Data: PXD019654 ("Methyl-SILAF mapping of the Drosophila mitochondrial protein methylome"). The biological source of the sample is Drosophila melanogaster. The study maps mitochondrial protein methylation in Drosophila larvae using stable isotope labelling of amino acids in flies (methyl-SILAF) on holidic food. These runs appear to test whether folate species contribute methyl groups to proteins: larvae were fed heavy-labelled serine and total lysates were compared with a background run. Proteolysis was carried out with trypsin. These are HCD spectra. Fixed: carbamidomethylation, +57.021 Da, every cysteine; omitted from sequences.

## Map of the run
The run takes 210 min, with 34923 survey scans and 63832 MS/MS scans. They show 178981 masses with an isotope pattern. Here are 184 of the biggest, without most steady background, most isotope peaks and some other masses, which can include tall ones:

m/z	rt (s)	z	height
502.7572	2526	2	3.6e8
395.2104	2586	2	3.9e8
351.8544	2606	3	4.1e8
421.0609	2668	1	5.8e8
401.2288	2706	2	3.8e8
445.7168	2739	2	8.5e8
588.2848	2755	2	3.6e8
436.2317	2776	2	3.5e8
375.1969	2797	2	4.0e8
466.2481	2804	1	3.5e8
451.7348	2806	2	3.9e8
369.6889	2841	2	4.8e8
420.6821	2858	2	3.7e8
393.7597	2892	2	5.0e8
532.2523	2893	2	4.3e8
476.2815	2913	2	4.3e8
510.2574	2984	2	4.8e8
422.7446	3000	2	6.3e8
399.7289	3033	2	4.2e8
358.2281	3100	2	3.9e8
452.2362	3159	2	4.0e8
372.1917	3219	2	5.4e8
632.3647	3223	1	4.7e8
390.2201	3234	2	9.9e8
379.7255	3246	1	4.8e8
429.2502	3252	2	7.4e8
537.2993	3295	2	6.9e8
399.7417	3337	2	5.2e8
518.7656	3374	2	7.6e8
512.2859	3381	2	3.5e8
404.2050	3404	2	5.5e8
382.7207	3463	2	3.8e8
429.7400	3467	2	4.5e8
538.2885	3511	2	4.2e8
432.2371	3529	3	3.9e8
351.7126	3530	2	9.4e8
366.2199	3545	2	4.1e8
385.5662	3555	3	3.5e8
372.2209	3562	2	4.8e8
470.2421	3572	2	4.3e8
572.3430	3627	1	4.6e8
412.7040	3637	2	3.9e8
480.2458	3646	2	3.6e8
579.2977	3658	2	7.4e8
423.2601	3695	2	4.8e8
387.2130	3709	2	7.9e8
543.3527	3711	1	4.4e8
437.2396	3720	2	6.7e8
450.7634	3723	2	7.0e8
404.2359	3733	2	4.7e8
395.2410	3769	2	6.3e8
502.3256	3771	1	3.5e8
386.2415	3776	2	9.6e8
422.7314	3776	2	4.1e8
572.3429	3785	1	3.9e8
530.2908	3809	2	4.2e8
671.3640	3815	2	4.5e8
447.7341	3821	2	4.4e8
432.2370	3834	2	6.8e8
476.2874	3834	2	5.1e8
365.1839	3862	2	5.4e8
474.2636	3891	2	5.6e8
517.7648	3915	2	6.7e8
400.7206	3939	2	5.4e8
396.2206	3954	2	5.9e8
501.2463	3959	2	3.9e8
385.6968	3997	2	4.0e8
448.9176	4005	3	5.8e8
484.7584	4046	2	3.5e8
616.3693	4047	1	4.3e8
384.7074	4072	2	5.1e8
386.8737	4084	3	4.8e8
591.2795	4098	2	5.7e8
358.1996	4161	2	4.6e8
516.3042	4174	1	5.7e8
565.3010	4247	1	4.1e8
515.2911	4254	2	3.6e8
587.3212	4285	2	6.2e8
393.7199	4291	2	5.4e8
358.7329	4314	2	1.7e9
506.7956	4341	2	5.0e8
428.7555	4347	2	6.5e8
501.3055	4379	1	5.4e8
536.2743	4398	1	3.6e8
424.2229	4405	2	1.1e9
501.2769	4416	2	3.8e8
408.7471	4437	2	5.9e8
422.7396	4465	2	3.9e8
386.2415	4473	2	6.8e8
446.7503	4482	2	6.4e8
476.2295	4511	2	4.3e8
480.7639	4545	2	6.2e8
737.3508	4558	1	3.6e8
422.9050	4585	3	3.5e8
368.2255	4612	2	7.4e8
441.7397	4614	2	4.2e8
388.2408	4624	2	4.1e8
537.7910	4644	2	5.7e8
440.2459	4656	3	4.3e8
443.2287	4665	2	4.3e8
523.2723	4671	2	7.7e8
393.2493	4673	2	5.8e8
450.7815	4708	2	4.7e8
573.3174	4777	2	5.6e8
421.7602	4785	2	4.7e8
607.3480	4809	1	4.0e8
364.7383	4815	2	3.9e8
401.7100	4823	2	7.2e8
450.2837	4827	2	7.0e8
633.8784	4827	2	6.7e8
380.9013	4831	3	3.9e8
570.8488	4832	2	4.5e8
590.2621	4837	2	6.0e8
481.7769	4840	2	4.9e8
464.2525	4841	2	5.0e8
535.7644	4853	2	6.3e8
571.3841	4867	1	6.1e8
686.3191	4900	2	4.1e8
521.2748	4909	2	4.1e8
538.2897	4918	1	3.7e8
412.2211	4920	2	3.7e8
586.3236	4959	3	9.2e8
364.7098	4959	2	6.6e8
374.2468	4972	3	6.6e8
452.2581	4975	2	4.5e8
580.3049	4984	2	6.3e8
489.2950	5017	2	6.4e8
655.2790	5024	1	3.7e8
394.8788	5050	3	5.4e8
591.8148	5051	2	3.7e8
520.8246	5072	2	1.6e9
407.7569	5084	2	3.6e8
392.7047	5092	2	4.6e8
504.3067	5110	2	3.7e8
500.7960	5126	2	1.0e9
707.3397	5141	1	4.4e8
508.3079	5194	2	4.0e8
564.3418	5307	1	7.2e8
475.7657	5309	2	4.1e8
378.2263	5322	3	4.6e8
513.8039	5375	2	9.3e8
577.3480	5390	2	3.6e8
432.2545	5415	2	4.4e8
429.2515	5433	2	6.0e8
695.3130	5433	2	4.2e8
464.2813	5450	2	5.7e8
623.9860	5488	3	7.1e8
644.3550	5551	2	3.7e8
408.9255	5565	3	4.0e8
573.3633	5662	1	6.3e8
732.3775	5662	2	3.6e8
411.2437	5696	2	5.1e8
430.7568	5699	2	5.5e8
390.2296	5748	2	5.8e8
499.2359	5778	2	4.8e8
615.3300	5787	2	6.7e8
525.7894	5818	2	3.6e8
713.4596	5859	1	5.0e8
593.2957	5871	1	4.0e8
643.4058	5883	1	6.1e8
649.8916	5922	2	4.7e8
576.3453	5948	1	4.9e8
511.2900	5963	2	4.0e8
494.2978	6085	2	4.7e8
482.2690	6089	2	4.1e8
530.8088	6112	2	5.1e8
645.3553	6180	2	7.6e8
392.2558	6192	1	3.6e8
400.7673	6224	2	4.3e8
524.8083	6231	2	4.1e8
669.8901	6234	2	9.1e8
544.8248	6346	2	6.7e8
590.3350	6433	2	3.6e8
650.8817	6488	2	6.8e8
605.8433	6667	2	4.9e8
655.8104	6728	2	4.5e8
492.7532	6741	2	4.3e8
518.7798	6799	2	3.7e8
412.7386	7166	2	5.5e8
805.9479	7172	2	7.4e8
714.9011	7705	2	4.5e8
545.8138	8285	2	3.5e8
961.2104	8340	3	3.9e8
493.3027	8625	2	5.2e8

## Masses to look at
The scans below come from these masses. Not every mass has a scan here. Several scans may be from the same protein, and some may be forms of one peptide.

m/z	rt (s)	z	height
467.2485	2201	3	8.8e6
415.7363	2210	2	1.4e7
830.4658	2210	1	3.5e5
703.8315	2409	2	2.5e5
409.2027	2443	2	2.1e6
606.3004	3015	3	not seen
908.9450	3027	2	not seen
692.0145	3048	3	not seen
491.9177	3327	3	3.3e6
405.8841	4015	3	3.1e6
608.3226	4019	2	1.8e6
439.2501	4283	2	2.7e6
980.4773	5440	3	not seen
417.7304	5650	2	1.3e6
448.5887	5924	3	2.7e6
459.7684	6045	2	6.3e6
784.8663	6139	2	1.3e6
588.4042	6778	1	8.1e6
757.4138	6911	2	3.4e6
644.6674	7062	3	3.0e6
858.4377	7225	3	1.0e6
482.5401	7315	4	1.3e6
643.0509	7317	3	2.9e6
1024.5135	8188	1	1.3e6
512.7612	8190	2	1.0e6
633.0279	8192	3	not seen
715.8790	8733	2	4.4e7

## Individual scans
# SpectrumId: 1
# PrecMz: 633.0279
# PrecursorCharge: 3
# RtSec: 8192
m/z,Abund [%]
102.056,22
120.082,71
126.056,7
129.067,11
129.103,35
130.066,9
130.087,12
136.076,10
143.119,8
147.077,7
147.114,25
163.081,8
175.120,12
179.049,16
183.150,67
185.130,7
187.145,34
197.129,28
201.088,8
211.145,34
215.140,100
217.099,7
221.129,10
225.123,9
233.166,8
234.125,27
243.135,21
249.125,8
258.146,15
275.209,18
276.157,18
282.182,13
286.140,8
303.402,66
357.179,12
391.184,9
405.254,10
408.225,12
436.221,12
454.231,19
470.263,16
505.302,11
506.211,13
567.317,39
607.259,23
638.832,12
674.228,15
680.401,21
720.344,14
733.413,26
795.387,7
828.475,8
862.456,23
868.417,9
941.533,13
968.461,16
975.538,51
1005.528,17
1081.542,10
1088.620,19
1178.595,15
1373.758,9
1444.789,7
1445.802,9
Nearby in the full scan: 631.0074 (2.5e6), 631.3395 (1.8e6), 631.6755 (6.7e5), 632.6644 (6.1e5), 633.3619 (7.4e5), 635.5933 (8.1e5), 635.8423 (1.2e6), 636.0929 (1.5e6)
Proposed sequence: ELPLAGDLILEVETEKK
Reliability: 99%
Source protein: FI21480p1 (mIF2, Q9VAV2)
Annotated peaks: {"a(1)": 102.06, "y(1)-H2O": 129.10, "y(1)-NH3": 130.09, "y(1)": 147.11, "a(2)": 215.14, "b(2)-H2O": 225.12, "b(2)": 243.14, "y(2)": 275.21, "internal-PLA": 282.18, "internal-GDL": 286.14, "internal-LAGD": 357.18, "internal-PLAGD": 454.23, "y(4)": 505.30, "internal-PLAGDL": 567.32, "y(6)": 733.41, "y(7)": 862.46, "y(8)": 975.54, "y(9)": 1088.62, "y(12)": 1373.76, "y(13)": 1444.79, "y(13) isotope": 1445.80}

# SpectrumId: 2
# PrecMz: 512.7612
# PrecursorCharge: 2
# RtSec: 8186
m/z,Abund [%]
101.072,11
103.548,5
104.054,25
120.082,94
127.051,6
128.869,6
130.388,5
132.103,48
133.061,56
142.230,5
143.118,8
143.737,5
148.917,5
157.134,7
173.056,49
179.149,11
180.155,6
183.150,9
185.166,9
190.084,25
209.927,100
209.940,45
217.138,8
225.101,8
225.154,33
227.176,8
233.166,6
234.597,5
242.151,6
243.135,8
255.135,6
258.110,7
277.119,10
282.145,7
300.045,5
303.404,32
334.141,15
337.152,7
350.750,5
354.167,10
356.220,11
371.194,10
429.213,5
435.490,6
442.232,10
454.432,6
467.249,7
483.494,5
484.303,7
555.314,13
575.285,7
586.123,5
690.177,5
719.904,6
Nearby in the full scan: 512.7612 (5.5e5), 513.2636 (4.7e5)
Proposed sequence: QLFEGLFGN
Reliability: 95%
Source protein: Transmembrane protein 186 (Tmem186, Q059A4)
Annotated peaks: {"a(1)": 101.07, "Imm-F": 120.08, "y(1)": 133.06, "y(2)-NH3": 173.06, "y(2)": 190.08, "b(2)": 242.15, "internal-FEG": 334.14, "y(3)": 337.15, "b(5)": 575.29}

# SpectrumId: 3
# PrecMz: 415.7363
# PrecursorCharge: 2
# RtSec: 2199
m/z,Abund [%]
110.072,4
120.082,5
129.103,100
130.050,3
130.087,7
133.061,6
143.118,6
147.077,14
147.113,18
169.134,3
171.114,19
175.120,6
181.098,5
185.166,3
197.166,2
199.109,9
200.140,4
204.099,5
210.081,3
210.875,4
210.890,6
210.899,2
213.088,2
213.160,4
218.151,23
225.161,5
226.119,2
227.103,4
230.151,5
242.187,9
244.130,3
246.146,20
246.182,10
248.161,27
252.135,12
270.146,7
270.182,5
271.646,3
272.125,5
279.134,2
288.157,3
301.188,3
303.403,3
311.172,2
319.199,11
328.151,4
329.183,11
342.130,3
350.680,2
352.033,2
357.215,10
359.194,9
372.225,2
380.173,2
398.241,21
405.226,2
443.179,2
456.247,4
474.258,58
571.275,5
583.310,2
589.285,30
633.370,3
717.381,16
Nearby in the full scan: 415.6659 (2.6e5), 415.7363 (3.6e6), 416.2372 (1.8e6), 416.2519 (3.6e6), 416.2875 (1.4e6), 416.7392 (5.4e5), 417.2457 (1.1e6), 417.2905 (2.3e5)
Proposed sequence: IKDEPTK
Reliability: 85%
Alternatives: IKDPETK (15%)
Source protein: Rab3 GTPase-activating protein non-catalytic subunit (Rab3-GAP, Q9VKB9)
Annotated peaks for the leading candidate: {"y(1)-H2O": 129.10, "y(1)-NH3": 130.09, "y(1)": 147.11, "b(2)-NH3": 225.16, "y(2)-H2O": 230.15, "b(2)": 242.19, "y(2)": 248.16, "internal-EPT": 328.15, "internal-DEP": 342.13, "y(6)-NH3++": 350.68, "b(3)": 357.22, "y(6)++": 359.19, "internal-DEPT": 443.18, "y(4)-H2O": 456.25, "y(4)": 474.26, "y(5)-H2O": 571.28, "b(5)": 583.31, "y(5)": 589.29, "y(6)": 717.38}

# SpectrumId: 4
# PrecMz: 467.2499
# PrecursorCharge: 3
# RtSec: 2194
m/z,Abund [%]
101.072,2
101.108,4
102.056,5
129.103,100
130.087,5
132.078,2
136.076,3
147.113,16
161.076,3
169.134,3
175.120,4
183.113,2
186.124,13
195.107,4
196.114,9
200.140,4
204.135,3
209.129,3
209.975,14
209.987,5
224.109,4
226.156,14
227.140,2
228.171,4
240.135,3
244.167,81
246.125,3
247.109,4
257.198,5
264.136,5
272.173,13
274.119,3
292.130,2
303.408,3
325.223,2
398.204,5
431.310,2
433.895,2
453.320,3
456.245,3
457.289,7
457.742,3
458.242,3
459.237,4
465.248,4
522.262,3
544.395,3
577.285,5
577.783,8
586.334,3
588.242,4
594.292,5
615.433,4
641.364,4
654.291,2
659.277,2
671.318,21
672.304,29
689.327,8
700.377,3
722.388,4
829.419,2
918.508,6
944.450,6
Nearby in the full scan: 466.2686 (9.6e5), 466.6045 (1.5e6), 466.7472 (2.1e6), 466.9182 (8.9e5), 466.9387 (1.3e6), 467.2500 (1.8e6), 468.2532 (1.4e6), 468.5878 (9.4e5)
Proposed sequence: VKQVDENEGKPR with an M+1 precursor
Reliability: 85%
Source protein: FI21480p1 (mIF2, Q9VAV2)
Annotated peaks: {"Imm-Q": 101.07, "Imm-K": 101.11, "Imm-E": 102.06, "y(1)": 175.12, "b(2)": 228.17, "y(2)": 272.17, "b(7)-H2O++": 398.20, "y(11)+++": 433.90, "y(4)": 457.29, "y(9)++": 522.26, "y(10)-H2O++": 577.29, "y(10)-NH3++": 577.78, "y(5)": 586.33, "y(6)": 700.38, "y(7)": 829.42, "y(8)": 944.45}

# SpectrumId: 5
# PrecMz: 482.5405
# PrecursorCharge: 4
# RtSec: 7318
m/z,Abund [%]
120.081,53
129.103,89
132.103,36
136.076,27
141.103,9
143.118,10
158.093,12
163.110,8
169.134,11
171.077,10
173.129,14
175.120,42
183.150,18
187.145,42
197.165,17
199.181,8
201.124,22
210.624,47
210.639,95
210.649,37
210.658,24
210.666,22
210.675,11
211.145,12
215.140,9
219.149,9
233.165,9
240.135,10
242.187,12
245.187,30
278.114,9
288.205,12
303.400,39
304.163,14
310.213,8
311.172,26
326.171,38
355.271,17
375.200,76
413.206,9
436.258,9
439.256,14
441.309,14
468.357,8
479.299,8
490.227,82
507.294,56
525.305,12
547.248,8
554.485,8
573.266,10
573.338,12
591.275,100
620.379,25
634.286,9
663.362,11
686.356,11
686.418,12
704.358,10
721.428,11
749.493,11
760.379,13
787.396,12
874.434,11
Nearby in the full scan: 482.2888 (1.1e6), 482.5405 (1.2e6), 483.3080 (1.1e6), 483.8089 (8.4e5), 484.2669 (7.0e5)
Proposed sequence: KIIKLPLDLSTLTDAER with an M+1 precursor
Reliability: 99%
Source protein: Large ribosomal subunit protein mL55 (mRpL55, Q9VE04)
Annotated peaks: {"y(1)-NH3": 158.09, "b(3)-H2O++": 169.13, "y(1)": 175.12, "b(2)": 242.19, "y(2)": 304.16, "internal-PLD": 326.17, "b(3)": 355.27, "y(3)": 375.20, "internal-LPLD": 439.26, "internal-IIKL": 468.36, "y(4)": 490.23, "y(5)-H2O": 573.27, "y(5)": 591.28, "y(6)-H2O": 686.36, "y(6)": 704.36, "y(7)-H2O": 787.40, "y(8)-H2O": 874.43}

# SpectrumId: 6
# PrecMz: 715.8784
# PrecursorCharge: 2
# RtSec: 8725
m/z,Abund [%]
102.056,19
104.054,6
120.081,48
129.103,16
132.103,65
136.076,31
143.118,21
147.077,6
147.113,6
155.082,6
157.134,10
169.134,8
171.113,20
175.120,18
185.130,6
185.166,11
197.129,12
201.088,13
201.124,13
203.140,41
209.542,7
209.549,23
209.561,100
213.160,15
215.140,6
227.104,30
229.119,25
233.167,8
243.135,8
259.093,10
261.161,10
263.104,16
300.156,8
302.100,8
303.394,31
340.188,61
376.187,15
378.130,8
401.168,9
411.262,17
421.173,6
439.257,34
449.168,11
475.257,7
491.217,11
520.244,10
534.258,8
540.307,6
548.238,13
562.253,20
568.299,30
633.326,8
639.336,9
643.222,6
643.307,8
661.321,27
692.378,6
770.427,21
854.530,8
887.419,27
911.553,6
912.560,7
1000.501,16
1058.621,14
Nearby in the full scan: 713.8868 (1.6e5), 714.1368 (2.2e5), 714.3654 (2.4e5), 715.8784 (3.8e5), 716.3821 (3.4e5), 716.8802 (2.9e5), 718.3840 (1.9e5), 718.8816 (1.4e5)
Proposed sequence: no reliable match

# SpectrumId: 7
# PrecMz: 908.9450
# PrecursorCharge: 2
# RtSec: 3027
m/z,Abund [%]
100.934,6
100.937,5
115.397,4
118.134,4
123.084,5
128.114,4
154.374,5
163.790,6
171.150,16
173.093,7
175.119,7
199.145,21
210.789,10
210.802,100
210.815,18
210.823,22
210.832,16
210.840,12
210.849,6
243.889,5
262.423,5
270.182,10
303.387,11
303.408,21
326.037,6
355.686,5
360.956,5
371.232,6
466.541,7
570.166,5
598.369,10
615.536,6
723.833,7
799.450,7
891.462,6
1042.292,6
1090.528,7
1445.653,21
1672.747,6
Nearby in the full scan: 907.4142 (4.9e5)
Proposed sequence: VVATPEETNADEQKER with an M+1 precursor
Reliability: 90%
Source protein: FI21480p1 (mIF2, Q9VAV2)
Annotated peaks: {"a(2)": 171.15, "y(1)": 175.12, "b(2)": 199.15, "b(3)": 270.18, "b(4)": 371.23, "y(12)": 1445.65}

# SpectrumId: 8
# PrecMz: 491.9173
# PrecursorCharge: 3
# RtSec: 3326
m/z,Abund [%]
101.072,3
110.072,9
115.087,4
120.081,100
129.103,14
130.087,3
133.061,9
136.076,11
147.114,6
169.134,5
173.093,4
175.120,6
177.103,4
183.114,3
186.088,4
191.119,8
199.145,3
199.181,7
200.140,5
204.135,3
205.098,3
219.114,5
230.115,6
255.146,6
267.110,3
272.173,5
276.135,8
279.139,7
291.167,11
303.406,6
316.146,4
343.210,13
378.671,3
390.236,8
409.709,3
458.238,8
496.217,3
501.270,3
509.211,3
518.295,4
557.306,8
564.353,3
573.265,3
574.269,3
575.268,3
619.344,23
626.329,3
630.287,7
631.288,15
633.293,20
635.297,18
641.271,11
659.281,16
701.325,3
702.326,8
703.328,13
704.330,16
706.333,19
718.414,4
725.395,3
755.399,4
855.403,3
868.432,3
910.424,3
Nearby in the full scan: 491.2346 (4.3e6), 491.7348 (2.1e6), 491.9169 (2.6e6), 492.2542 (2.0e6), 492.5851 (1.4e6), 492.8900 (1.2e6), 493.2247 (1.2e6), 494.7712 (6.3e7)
Proposed sequence: AAEHSYPVTQVSGK
Reliability: 99%
Source protein: LD36566p (CG1532, Q7K0S8)
Annotated peaks: {"Imm-Q": 101.07, "Imm-H": 110.07, "a(2)": 115.09, "y(1)-H2O": 129.10, "y(1)-NH3": 130.09, "Imm-Y": 136.08, "y(1)": 147.11, "y(2)": 204.14, "b(4)++": 205.10, "y(3)": 291.17, "b(7)++": 378.67, "y(4)": 390.24, "b(5)": 496.22, "y(5)-NH3": 501.27, "y(5)": 518.30, "y(6)": 619.34, "a(6)": 631.29, "b(6)-H2O": 641.27, "b(6)": 659.28, "y(7)": 718.41, "b(8)": 855.40}

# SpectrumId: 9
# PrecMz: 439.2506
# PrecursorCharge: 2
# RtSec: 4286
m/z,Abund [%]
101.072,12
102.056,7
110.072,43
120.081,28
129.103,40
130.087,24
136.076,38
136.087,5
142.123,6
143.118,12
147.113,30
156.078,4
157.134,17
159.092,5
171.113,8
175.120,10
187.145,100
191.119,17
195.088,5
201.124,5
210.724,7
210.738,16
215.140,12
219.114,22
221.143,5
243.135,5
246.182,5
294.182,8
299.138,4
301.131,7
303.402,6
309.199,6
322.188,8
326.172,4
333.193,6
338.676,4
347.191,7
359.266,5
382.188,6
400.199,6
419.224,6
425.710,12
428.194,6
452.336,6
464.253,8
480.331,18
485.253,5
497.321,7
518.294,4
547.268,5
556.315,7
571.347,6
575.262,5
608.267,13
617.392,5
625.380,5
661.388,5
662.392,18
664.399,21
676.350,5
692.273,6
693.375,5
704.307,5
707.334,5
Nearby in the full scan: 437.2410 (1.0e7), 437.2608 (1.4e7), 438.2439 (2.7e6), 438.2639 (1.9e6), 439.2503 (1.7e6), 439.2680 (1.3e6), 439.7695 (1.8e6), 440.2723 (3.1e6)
Proposed sequence: ALHYVFK
Reliability: 98%
Source protein: LD36566p (CG1532, Q7K0S8)
Annotated peaks: {"Imm-H": 110.07, "Imm-F": 120.08, "y(1)-H2O": 129.10, "y(1)-NH3": 130.09, "Imm-Y": 136.08, "y(1)": 147.11, "a(2)": 157.13, "y(2)": 294.18, "b(3)": 322.19, "y(5)-NH3++": 338.68, "y(5)++": 347.19, "internal-HYV": 400.20, "b(4)": 485.25, "internal-HYVF": 547.27, "y(4)": 556.32, "y(5)-NH3": 676.35, "y(5)": 693.38}

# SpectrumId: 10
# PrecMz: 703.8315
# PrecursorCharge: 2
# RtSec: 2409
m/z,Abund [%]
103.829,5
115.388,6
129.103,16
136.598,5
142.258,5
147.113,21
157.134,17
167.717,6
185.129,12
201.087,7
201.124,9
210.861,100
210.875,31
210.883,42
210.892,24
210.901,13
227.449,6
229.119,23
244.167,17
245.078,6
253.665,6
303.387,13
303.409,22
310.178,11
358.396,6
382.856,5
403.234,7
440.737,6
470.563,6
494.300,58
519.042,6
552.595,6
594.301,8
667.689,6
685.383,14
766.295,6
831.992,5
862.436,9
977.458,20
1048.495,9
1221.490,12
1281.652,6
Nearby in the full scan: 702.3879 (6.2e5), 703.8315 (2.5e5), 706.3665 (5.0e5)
Proposed sequence: LDEADSEDKANAK with an M+1 precursor
Reliability: 99%
Source protein: Ribonuclease Z, mitochondrial (RNaseZ, Q8MKW7)
Annotated peaks: {"y(1)-H2O": 129.10, "y(1)": 147.11, "a(2)": 201.12, "b(2)": 229.12, "y(4)": 403.23, "y(8)": 862.44, "y(9)": 977.46, "y(10)": 1048.50}

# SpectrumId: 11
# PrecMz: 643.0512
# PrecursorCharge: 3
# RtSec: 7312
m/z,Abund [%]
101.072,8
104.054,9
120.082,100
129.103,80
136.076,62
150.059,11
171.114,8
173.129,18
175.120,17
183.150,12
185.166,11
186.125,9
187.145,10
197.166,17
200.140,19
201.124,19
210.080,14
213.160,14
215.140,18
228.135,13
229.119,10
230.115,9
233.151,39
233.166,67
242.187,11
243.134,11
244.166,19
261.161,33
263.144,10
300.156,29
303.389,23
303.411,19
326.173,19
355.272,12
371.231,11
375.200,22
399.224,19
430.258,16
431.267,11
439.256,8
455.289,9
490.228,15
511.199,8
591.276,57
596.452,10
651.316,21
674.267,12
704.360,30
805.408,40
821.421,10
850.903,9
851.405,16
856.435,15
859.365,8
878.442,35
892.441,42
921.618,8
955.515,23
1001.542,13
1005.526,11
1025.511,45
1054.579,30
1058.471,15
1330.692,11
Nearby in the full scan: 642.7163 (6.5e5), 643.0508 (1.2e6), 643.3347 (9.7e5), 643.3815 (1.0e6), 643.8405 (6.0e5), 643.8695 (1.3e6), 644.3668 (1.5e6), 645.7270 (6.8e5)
Proposed sequence: KIIKLPLDLSTLTDAER with an M+1 precursor
Reliability: 99%
Source protein: Large ribosomal subunit protein mL55 (mRpL55, Q9VE04)
Annotated peaks: {"y(1)": 175.12, "b(2)": 242.19, "internal-PLD": 326.17, "b(3)": 355.27, "y(3)": 375.20, "internal-LPLD": 439.26, "y(4)": 490.23, "y(5)": 591.28, "b(5)": 596.45, "y(6)": 704.36, "y(7)": 805.41, "y(8)": 892.44, "b(8)": 921.62, "y(9)": 1005.53, "y(12)": 1330.69}

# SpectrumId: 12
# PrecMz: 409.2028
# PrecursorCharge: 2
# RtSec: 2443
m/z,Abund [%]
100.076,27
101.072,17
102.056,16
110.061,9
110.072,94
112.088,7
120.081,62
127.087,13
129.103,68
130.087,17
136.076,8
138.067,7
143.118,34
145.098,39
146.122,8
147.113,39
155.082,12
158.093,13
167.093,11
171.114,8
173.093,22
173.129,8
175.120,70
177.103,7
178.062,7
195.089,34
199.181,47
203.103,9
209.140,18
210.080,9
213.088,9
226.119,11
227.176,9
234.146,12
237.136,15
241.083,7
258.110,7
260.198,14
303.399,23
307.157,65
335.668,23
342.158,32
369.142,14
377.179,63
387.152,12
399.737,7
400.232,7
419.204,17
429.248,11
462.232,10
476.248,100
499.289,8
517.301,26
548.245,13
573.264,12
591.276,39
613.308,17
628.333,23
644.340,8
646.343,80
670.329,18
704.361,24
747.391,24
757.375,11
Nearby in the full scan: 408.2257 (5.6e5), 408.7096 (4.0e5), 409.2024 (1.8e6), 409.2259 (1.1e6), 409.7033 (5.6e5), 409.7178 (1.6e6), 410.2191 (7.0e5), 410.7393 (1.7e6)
Proposed sequence: FGHVSDR
Reliability: 99%
Source protein: Transmembrane protein 186 (Tmem186, Q059A4)
Annotated peaks: {"Imm-H": 110.07, "Imm-R-NH3": 112.09, "Imm-F": 120.08, "y(1)-NH3": 158.09, "y(1)": 175.12, "a(2)": 177.10, "y(5)++": 307.16, "y(6)++": 335.67, "b(3)": 342.16, "y(3)": 377.18, "y(4)": 476.25, "y(5)": 613.31, "y(6)": 670.33}

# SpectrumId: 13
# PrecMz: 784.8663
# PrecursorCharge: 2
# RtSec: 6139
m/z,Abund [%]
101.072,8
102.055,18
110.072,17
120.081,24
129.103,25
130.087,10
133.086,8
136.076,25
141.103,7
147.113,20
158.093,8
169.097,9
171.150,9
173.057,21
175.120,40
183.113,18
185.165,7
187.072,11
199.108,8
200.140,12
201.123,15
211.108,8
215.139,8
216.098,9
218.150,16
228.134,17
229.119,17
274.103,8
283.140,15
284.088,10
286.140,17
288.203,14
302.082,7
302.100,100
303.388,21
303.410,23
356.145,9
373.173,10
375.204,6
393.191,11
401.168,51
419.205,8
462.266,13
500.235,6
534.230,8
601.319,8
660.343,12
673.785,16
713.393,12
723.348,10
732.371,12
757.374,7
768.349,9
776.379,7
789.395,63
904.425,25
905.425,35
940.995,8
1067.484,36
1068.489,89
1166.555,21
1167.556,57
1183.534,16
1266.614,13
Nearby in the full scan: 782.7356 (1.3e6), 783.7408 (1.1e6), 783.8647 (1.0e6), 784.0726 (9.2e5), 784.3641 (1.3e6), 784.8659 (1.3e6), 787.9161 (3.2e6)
Proposed sequence: DGEVVYDGPLESMR with an M+2 precursor
Reliability: 99%
Source protein: FI21480p1 (mIF2, Q9VAV2)
Annotated peaks: {"Imm-E": 102.06, "Imm-Y": 136.08, "y(1)-NH3": 158.09, "b(2)": 173.06, "y(1)": 175.12, "a(3)": 274.10, "b(3)-H2O": 284.09, "internal-GEV": 286.14, "b(3)": 302.10, "a(4)": 373.17, "y(3)": 393.19, "b(4)": 401.17, "b(5)": 500.24, "y(6)": 732.37, "y(7)": 789.40, "y(8)": 904.43, "y(8) isotope": 905.43, "y(9)": 1067.48, "y(9) isotope": 1068.49, "y(10)": 1166.56, "y(10) isotope": 1167.56}

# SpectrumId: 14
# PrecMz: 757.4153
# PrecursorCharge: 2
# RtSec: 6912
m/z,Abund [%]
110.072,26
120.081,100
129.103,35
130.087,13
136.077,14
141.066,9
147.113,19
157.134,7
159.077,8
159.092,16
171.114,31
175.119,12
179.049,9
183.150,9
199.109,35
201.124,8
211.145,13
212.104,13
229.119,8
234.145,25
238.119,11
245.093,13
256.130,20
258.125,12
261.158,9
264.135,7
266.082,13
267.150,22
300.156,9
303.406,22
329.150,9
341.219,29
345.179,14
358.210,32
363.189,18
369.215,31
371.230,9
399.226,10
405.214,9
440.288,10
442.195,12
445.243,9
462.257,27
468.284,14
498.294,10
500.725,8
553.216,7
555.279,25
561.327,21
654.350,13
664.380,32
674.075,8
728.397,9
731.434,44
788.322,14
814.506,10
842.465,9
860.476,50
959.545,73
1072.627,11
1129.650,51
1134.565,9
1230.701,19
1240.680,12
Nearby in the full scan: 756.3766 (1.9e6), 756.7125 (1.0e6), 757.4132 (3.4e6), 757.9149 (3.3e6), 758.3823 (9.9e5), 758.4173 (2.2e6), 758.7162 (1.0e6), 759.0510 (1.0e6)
Proposed sequence: ADPTGLVEGIVVESK
Reliability: 99%
Source protein: FI21480p1 (mIF2, Q9VAV2)
Annotated peaks: {"y(1)-H2O": 129.10, "y(1)-NH3": 130.09, "y(1)": 147.11, "a(2)": 159.08, "internal-GL": 171.11, "internal-PT": 199.11, "internal-VE-CO": 201.12, "internal-VE": 229.12, "y(2)": 234.15, "a(3)": 256.13, "internal-EGI": 300.16, "y(3)-H2O": 345.18, "y(3)": 363.19, "internal-PTGL": 369.22, "internal-TGLV": 371.23, "internal-GLVE": 399.23, "b(5)": 442.20, "y(4)": 462.26, "internal-PTGLV": 468.28, "b(6)": 555.28, "y(5)": 561.33, "b(7)": 654.35, "y(13)++": 664.38, "y(7)": 731.43, "y(8)-H2O": 842.47, "y(8)": 860.48, "y(9)": 959.55, "y(10)": 1072.63, "y(11)": 1129.65, "y(12)": 1230.70}

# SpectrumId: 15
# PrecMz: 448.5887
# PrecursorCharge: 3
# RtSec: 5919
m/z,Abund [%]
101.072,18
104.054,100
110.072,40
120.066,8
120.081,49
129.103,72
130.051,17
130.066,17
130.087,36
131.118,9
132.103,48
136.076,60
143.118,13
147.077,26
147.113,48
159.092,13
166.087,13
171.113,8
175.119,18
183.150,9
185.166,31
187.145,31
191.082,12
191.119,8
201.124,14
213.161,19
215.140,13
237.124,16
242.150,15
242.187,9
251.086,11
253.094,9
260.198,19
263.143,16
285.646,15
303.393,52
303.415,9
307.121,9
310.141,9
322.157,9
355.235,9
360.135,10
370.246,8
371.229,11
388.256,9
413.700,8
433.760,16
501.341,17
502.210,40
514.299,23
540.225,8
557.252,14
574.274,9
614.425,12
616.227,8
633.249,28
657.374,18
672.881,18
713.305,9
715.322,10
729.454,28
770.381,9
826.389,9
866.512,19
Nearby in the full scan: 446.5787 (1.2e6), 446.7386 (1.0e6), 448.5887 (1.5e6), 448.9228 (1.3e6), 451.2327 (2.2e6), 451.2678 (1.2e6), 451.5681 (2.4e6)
Proposed sequence: KYWHDLLQLK
Reliability: 99%
Source protein: LD36566p (CG1532, Q7K0S8)
Annotated peaks: {"Imm-Q": 101.07, "Imm-H": 110.07, "y(1)-H2O": 129.10, "y(1)-NH3": 130.09, "Imm-Y": 136.08, "y(1)": 147.11, "Imm-W": 159.09, "y(2)-H2O": 242.19, "y(2)": 260.20, "internal-LLQ": 355.24, "y(3)-H2O": 370.25, "y(3)-NH3": 371.23, "y(3)": 388.26, "b(6)-NH3++": 413.70, "y(7)++": 433.76, "y(4)": 501.34, "y(5)": 614.43, "b(5)-NH3": 713.31, "y(6)": 729.45, "b(6)-NH3": 826.39, "y(7)": 866.51}

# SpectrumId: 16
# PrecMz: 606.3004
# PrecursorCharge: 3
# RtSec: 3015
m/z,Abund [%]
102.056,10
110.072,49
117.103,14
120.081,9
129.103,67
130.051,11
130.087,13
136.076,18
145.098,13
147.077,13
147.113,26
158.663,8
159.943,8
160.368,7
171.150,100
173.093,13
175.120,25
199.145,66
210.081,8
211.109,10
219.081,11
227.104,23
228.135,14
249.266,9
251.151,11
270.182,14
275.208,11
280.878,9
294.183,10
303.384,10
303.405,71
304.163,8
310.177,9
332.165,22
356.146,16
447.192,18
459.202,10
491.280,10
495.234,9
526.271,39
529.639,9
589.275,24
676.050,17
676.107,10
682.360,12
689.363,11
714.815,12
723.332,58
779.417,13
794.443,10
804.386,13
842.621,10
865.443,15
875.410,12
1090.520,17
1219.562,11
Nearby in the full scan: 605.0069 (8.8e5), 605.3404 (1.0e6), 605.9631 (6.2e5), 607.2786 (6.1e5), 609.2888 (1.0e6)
Proposed sequence: VVATPEETNADEQKER with an M+1 precursor
Reliability: 99%
Source protein: FI21480p1 (mIF2, Q9VAV2)
Annotated peaks: {"Imm-E": 102.06, "a(2)": 171.15, "y(1)": 175.12, "b(2)": 199.15, "b(3)": 270.18, "y(2)": 304.16, "internal-PEE": 356.15, "y(8)++": 495.23, "y(5)": 689.36, "y(12)-NH3++": 714.82, "y(12)++": 723.33, "y(6)": 804.39, "y(9)": 1090.52, "y(10)": 1219.56}

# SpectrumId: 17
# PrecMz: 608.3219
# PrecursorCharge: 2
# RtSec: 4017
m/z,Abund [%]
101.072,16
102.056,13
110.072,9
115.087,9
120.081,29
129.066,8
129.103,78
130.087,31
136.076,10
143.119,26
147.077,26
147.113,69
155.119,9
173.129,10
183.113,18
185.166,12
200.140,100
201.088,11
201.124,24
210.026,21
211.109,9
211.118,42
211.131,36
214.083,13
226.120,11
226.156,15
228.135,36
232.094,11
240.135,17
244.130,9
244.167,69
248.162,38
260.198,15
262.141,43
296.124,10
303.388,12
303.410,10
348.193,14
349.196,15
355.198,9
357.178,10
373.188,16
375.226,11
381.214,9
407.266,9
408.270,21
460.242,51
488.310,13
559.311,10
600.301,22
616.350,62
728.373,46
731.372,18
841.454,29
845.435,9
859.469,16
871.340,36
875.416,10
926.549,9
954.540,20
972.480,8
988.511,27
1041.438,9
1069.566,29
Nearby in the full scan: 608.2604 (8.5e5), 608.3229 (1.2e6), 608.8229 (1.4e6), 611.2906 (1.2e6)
Proposed sequence: NIEKDPFQPK
Reliability: 99%
Source protein: LD36566p (CG1532, Q7K0S8)
Annotated peaks: {"Imm-Q": 101.07, "Imm-E": 102.06, "Imm-F": 120.08, "y(1)-H2O": 129.10, "y(1)-NH3": 130.09, "y(1)": 147.11, "a(2)": 200.14, "b(2)-NH3": 211.11, "y(2)-H2O": 226.16, "b(2)": 228.14, "y(2)": 244.17, "y(3)-NH3": 355.20, "b(3)": 357.18, "internal-PFQ": 373.19, "b(5)": 600.30, "y(5)": 616.35, "y(6)": 731.37, "y(7)-H2O": 841.45, "y(7)": 859.47, "b(8)": 972.48, "y(8)": 988.51}

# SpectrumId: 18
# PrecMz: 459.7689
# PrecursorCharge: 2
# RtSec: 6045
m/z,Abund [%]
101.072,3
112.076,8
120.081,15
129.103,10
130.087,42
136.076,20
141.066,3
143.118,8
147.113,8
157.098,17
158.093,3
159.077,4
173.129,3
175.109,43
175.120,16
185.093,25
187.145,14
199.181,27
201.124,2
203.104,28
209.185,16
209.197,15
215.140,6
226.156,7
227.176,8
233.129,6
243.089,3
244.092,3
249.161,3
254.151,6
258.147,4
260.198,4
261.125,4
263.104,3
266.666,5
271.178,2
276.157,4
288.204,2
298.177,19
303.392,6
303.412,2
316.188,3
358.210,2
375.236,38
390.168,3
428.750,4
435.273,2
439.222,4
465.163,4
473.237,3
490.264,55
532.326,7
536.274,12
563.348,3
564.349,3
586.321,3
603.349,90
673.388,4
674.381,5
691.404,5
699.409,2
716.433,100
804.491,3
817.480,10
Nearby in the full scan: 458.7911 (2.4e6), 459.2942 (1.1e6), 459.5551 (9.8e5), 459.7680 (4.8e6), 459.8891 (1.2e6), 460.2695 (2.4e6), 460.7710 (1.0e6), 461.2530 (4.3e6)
Proposed sequence: TTLLDSLR
Reliability: 99%
Source protein: FI21480p1 (mIF2, Q9VAV2)
Annotated peaks: {"y(1)-NH3": 158.09, "internal-SL-CO": 173.13, "a(2)": 175.11, "y(1)": 175.12, "b(2)-H2O": 185.09, "internal-TL-CO": 187.15, "internal-LL-CO": 199.18, "internal-SL": 201.12, "b(2)": 203.10, "internal-TL": 215.14, "internal-LL": 227.18, "y(2)-NH3": 271.18, "y(2)": 288.20, "b(3)-H2O": 298.18, "b(3)": 316.19, "y(3)-NH3": 358.21, "y(3)": 375.24, "y(4)-NH3": 473.24, "y(4)": 490.26, "y(5)-NH3": 586.32, "y(5)": 603.35, "y(6)-NH3": 699.41, "y(6)": 716.43, "y(7)": 817.48}

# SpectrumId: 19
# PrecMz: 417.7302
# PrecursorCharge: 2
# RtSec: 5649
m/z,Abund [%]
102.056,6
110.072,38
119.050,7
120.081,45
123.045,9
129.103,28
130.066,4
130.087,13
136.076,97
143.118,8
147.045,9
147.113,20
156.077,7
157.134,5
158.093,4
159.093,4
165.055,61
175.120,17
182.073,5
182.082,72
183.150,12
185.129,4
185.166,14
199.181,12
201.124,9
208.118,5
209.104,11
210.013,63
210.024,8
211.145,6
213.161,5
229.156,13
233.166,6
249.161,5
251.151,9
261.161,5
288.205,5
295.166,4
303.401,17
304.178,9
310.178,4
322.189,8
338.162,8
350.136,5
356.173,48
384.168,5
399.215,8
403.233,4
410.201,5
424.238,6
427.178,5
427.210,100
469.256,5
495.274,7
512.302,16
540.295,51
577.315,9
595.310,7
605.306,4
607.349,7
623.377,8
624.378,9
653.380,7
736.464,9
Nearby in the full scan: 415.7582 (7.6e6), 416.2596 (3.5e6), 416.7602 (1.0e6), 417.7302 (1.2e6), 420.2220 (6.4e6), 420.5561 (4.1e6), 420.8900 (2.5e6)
Proposed sequence: AFHAIIY
Reliability: 90%
Source protein: FI21480p1 (mIF2, Q9VAV2)
Annotated peaks: {"Imm-H": 110.07, "Imm-F": 120.08, "Imm-Y": 136.08, "internal-AI-CO": 157.13, "y(1)": 182.08, "internal-AI": 185.13, "internal-HA": 209.10, "y(2)": 295.17, "internal-HAI": 322.19, "b(3)-H2O": 338.16, "b(3)": 356.17, "a(4)": 399.22, "b(4)": 427.21, "internal-FHAI": 469.26, "a(5)": 512.30, "b(5)": 540.30, "b(6)": 653.38}

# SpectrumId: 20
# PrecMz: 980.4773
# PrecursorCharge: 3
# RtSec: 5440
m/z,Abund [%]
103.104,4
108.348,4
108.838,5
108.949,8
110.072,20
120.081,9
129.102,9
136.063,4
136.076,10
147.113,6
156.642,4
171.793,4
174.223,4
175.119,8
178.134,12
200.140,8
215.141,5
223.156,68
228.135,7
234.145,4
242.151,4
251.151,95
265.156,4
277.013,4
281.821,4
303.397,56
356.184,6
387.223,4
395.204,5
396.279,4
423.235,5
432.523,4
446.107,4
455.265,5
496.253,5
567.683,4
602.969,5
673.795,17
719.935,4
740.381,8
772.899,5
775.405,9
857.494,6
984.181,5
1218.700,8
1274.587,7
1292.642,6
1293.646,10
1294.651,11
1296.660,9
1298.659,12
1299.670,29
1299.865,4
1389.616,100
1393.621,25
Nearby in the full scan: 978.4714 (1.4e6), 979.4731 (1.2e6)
Proposed sequence: no reliable match

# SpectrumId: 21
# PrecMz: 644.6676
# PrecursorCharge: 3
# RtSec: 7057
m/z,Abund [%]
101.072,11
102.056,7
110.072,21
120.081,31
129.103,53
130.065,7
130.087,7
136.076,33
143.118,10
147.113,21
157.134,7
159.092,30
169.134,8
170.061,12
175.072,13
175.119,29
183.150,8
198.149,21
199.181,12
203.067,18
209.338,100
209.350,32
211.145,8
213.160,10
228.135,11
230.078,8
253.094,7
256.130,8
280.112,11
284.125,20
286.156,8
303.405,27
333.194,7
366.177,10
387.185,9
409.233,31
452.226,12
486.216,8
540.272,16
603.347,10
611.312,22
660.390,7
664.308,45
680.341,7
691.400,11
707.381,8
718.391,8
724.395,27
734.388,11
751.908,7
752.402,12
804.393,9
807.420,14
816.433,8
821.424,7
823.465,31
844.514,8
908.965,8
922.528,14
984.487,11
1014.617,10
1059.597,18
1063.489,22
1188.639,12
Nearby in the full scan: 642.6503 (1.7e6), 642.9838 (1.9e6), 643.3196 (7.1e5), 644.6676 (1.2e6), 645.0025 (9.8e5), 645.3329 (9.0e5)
Proposed sequence: not identified

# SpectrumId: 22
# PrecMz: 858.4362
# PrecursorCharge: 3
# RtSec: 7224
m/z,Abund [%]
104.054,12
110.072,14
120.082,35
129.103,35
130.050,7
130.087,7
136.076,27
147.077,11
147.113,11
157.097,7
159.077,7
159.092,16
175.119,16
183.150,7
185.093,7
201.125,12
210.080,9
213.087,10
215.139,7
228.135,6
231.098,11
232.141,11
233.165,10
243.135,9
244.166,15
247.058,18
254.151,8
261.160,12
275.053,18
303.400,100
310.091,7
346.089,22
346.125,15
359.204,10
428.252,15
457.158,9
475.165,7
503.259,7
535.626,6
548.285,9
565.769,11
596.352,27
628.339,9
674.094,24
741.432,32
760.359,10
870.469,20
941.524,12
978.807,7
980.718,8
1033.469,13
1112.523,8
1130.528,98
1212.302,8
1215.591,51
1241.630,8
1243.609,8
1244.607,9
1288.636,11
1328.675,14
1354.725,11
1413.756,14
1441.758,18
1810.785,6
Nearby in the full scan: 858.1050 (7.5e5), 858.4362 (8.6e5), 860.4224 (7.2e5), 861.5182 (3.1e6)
Proposed sequence: RQETLIETEDLLPSWEQGSPSR with an M+2 precursor
Reliability: 99%
Source protein: Transmembrane protein 186 (Tmem186, Q059A4)
Annotated peaks: {"Imm-W": 159.09, "y(1)": 175.12, "internal-TED": 346.13, "y(3)": 359.20, "internal-ETED": 475.17, "y(5)": 503.26, "y(10)++": 565.77, "b(5)": 628.34, "b(6)": 741.43, "y(7)": 760.36, "b(7)": 870.47, "y(9)": 1033.47, "y(10)-H2O": 1112.52, "y(10)": 1130.53, "b(10)": 1215.59, "y(11)": 1243.61, "y(11) isotope": 1244.61, "b(11)": 1328.68, "a(12)": 1413.76, "b(12)": 1441.76}

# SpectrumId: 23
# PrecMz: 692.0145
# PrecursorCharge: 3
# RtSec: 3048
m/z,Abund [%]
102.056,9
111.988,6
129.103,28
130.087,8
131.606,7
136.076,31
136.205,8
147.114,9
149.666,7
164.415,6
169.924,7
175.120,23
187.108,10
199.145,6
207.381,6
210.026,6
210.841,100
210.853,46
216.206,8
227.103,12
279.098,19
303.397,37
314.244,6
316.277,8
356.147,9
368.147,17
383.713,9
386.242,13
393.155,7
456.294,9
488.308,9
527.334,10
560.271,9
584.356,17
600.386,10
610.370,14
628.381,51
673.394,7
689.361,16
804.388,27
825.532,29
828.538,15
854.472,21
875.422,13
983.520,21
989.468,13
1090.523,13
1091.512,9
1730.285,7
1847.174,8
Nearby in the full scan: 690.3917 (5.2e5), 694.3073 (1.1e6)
Proposed sequence: TRVVATPEETNADEQKER with an M+1 precursor
Reliability: 99%
Source protein: FI21480p1 (mIF2, Q9VAV2)
Annotated peaks: {"Imm-E": 102.06, "y(1)": 175.12, "internal-PEE": 356.15, "b(4)": 456.29, "b(5)": 527.33, "a(6)": 600.39, "b(6)-H2O": 610.37, "b(6)": 628.38, "y(5)": 689.36, "y(6)": 804.39, "b(8)": 854.47, "y(7)": 875.42, "b(9)": 983.52, "y(8)": 989.47, "y(9)": 1090.52}

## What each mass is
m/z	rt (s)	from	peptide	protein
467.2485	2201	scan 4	VKQVDENEGKPR with an M+1 precursor	mIF2
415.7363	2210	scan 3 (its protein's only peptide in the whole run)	IKDEPTK	Rab3-GAP (rests on one peptide)
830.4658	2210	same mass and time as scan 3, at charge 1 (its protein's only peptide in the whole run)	IKDEPTK	Rab3-GAP (rests on one peptide)
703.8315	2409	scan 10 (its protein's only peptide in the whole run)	LDEADSEDKANAK with an M+1 precursor	RNaseZ (rests on one peptide)
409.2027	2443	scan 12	FGHVSDR	Tmem186
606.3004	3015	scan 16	VVATPEETNADEQKER with an M+1 precursor	mIF2
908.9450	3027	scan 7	VVATPEETNADEQKER with an M+1 precursor	mIF2
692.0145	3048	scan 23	TRVVATPEETNADEQKER with an M+1 precursor	mIF2
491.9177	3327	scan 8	AAEHSYPVTQVSGK	LD36566p (Q7K0S8)
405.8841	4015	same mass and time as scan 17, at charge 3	NIEKDPFQPK	LD36566p (Q7K0S8)
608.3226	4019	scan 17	NIEKDPFQPK	LD36566p (Q7K0S8)
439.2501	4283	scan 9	ALHYVFK	LD36566p (Q7K0S8)
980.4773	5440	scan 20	unknown	-
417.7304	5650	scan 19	AFHAIIY	mIF2
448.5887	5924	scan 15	KYWHDLLQLK	LD36566p (Q7K0S8)
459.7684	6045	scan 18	TTLLDSLR	mIF2
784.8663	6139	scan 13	DGEVVYDGPLESMR with an M+2 precursor	mIF2
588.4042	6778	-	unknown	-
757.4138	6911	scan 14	ADPTGLVEGIVVESK	mIF2
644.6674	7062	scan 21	unknown	-
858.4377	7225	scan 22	RQETLIETEDLLPSWEQGSPSR with an M+2 precursor	Tmem186
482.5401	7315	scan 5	KIIKLPLDLSTLTDAER with an M+1 precursor	mRpL55
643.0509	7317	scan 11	KIIKLPLDLSTLTDAER with an M+1 precursor	mRpL55
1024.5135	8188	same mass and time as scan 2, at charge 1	QLFEGLFGN	Tmem186
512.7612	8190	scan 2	QLFEGLFGN	Tmem186
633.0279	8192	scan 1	ELPLAGDLILEVETEKK	mIF2
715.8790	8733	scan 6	unknown	-

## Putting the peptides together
- Scans 1, 4, 7, 13, 14, 16, 18, 19 and 23: 8 peptides of FI21480p1 (mIF2, Q9VAV2). These scans cover residues 128-145, 176-183, 331-345, 405-421, 477-488, 539-545 and 633-646 of its 696 residues.
- Scans 2, 12 and 22: 3 peptides of Transmembrane protein 186 (Tmem186, Q059A4). These scans cover residues 145-166 and 189-204 of its 204 residues.
- Scans 8, 9, 15 and 17: 4 peptides of LD36566p (CG1532, Q7K0S8). These scans cover residues 13-19, 107-120, 161-170 and 284-293 of its 293 residues.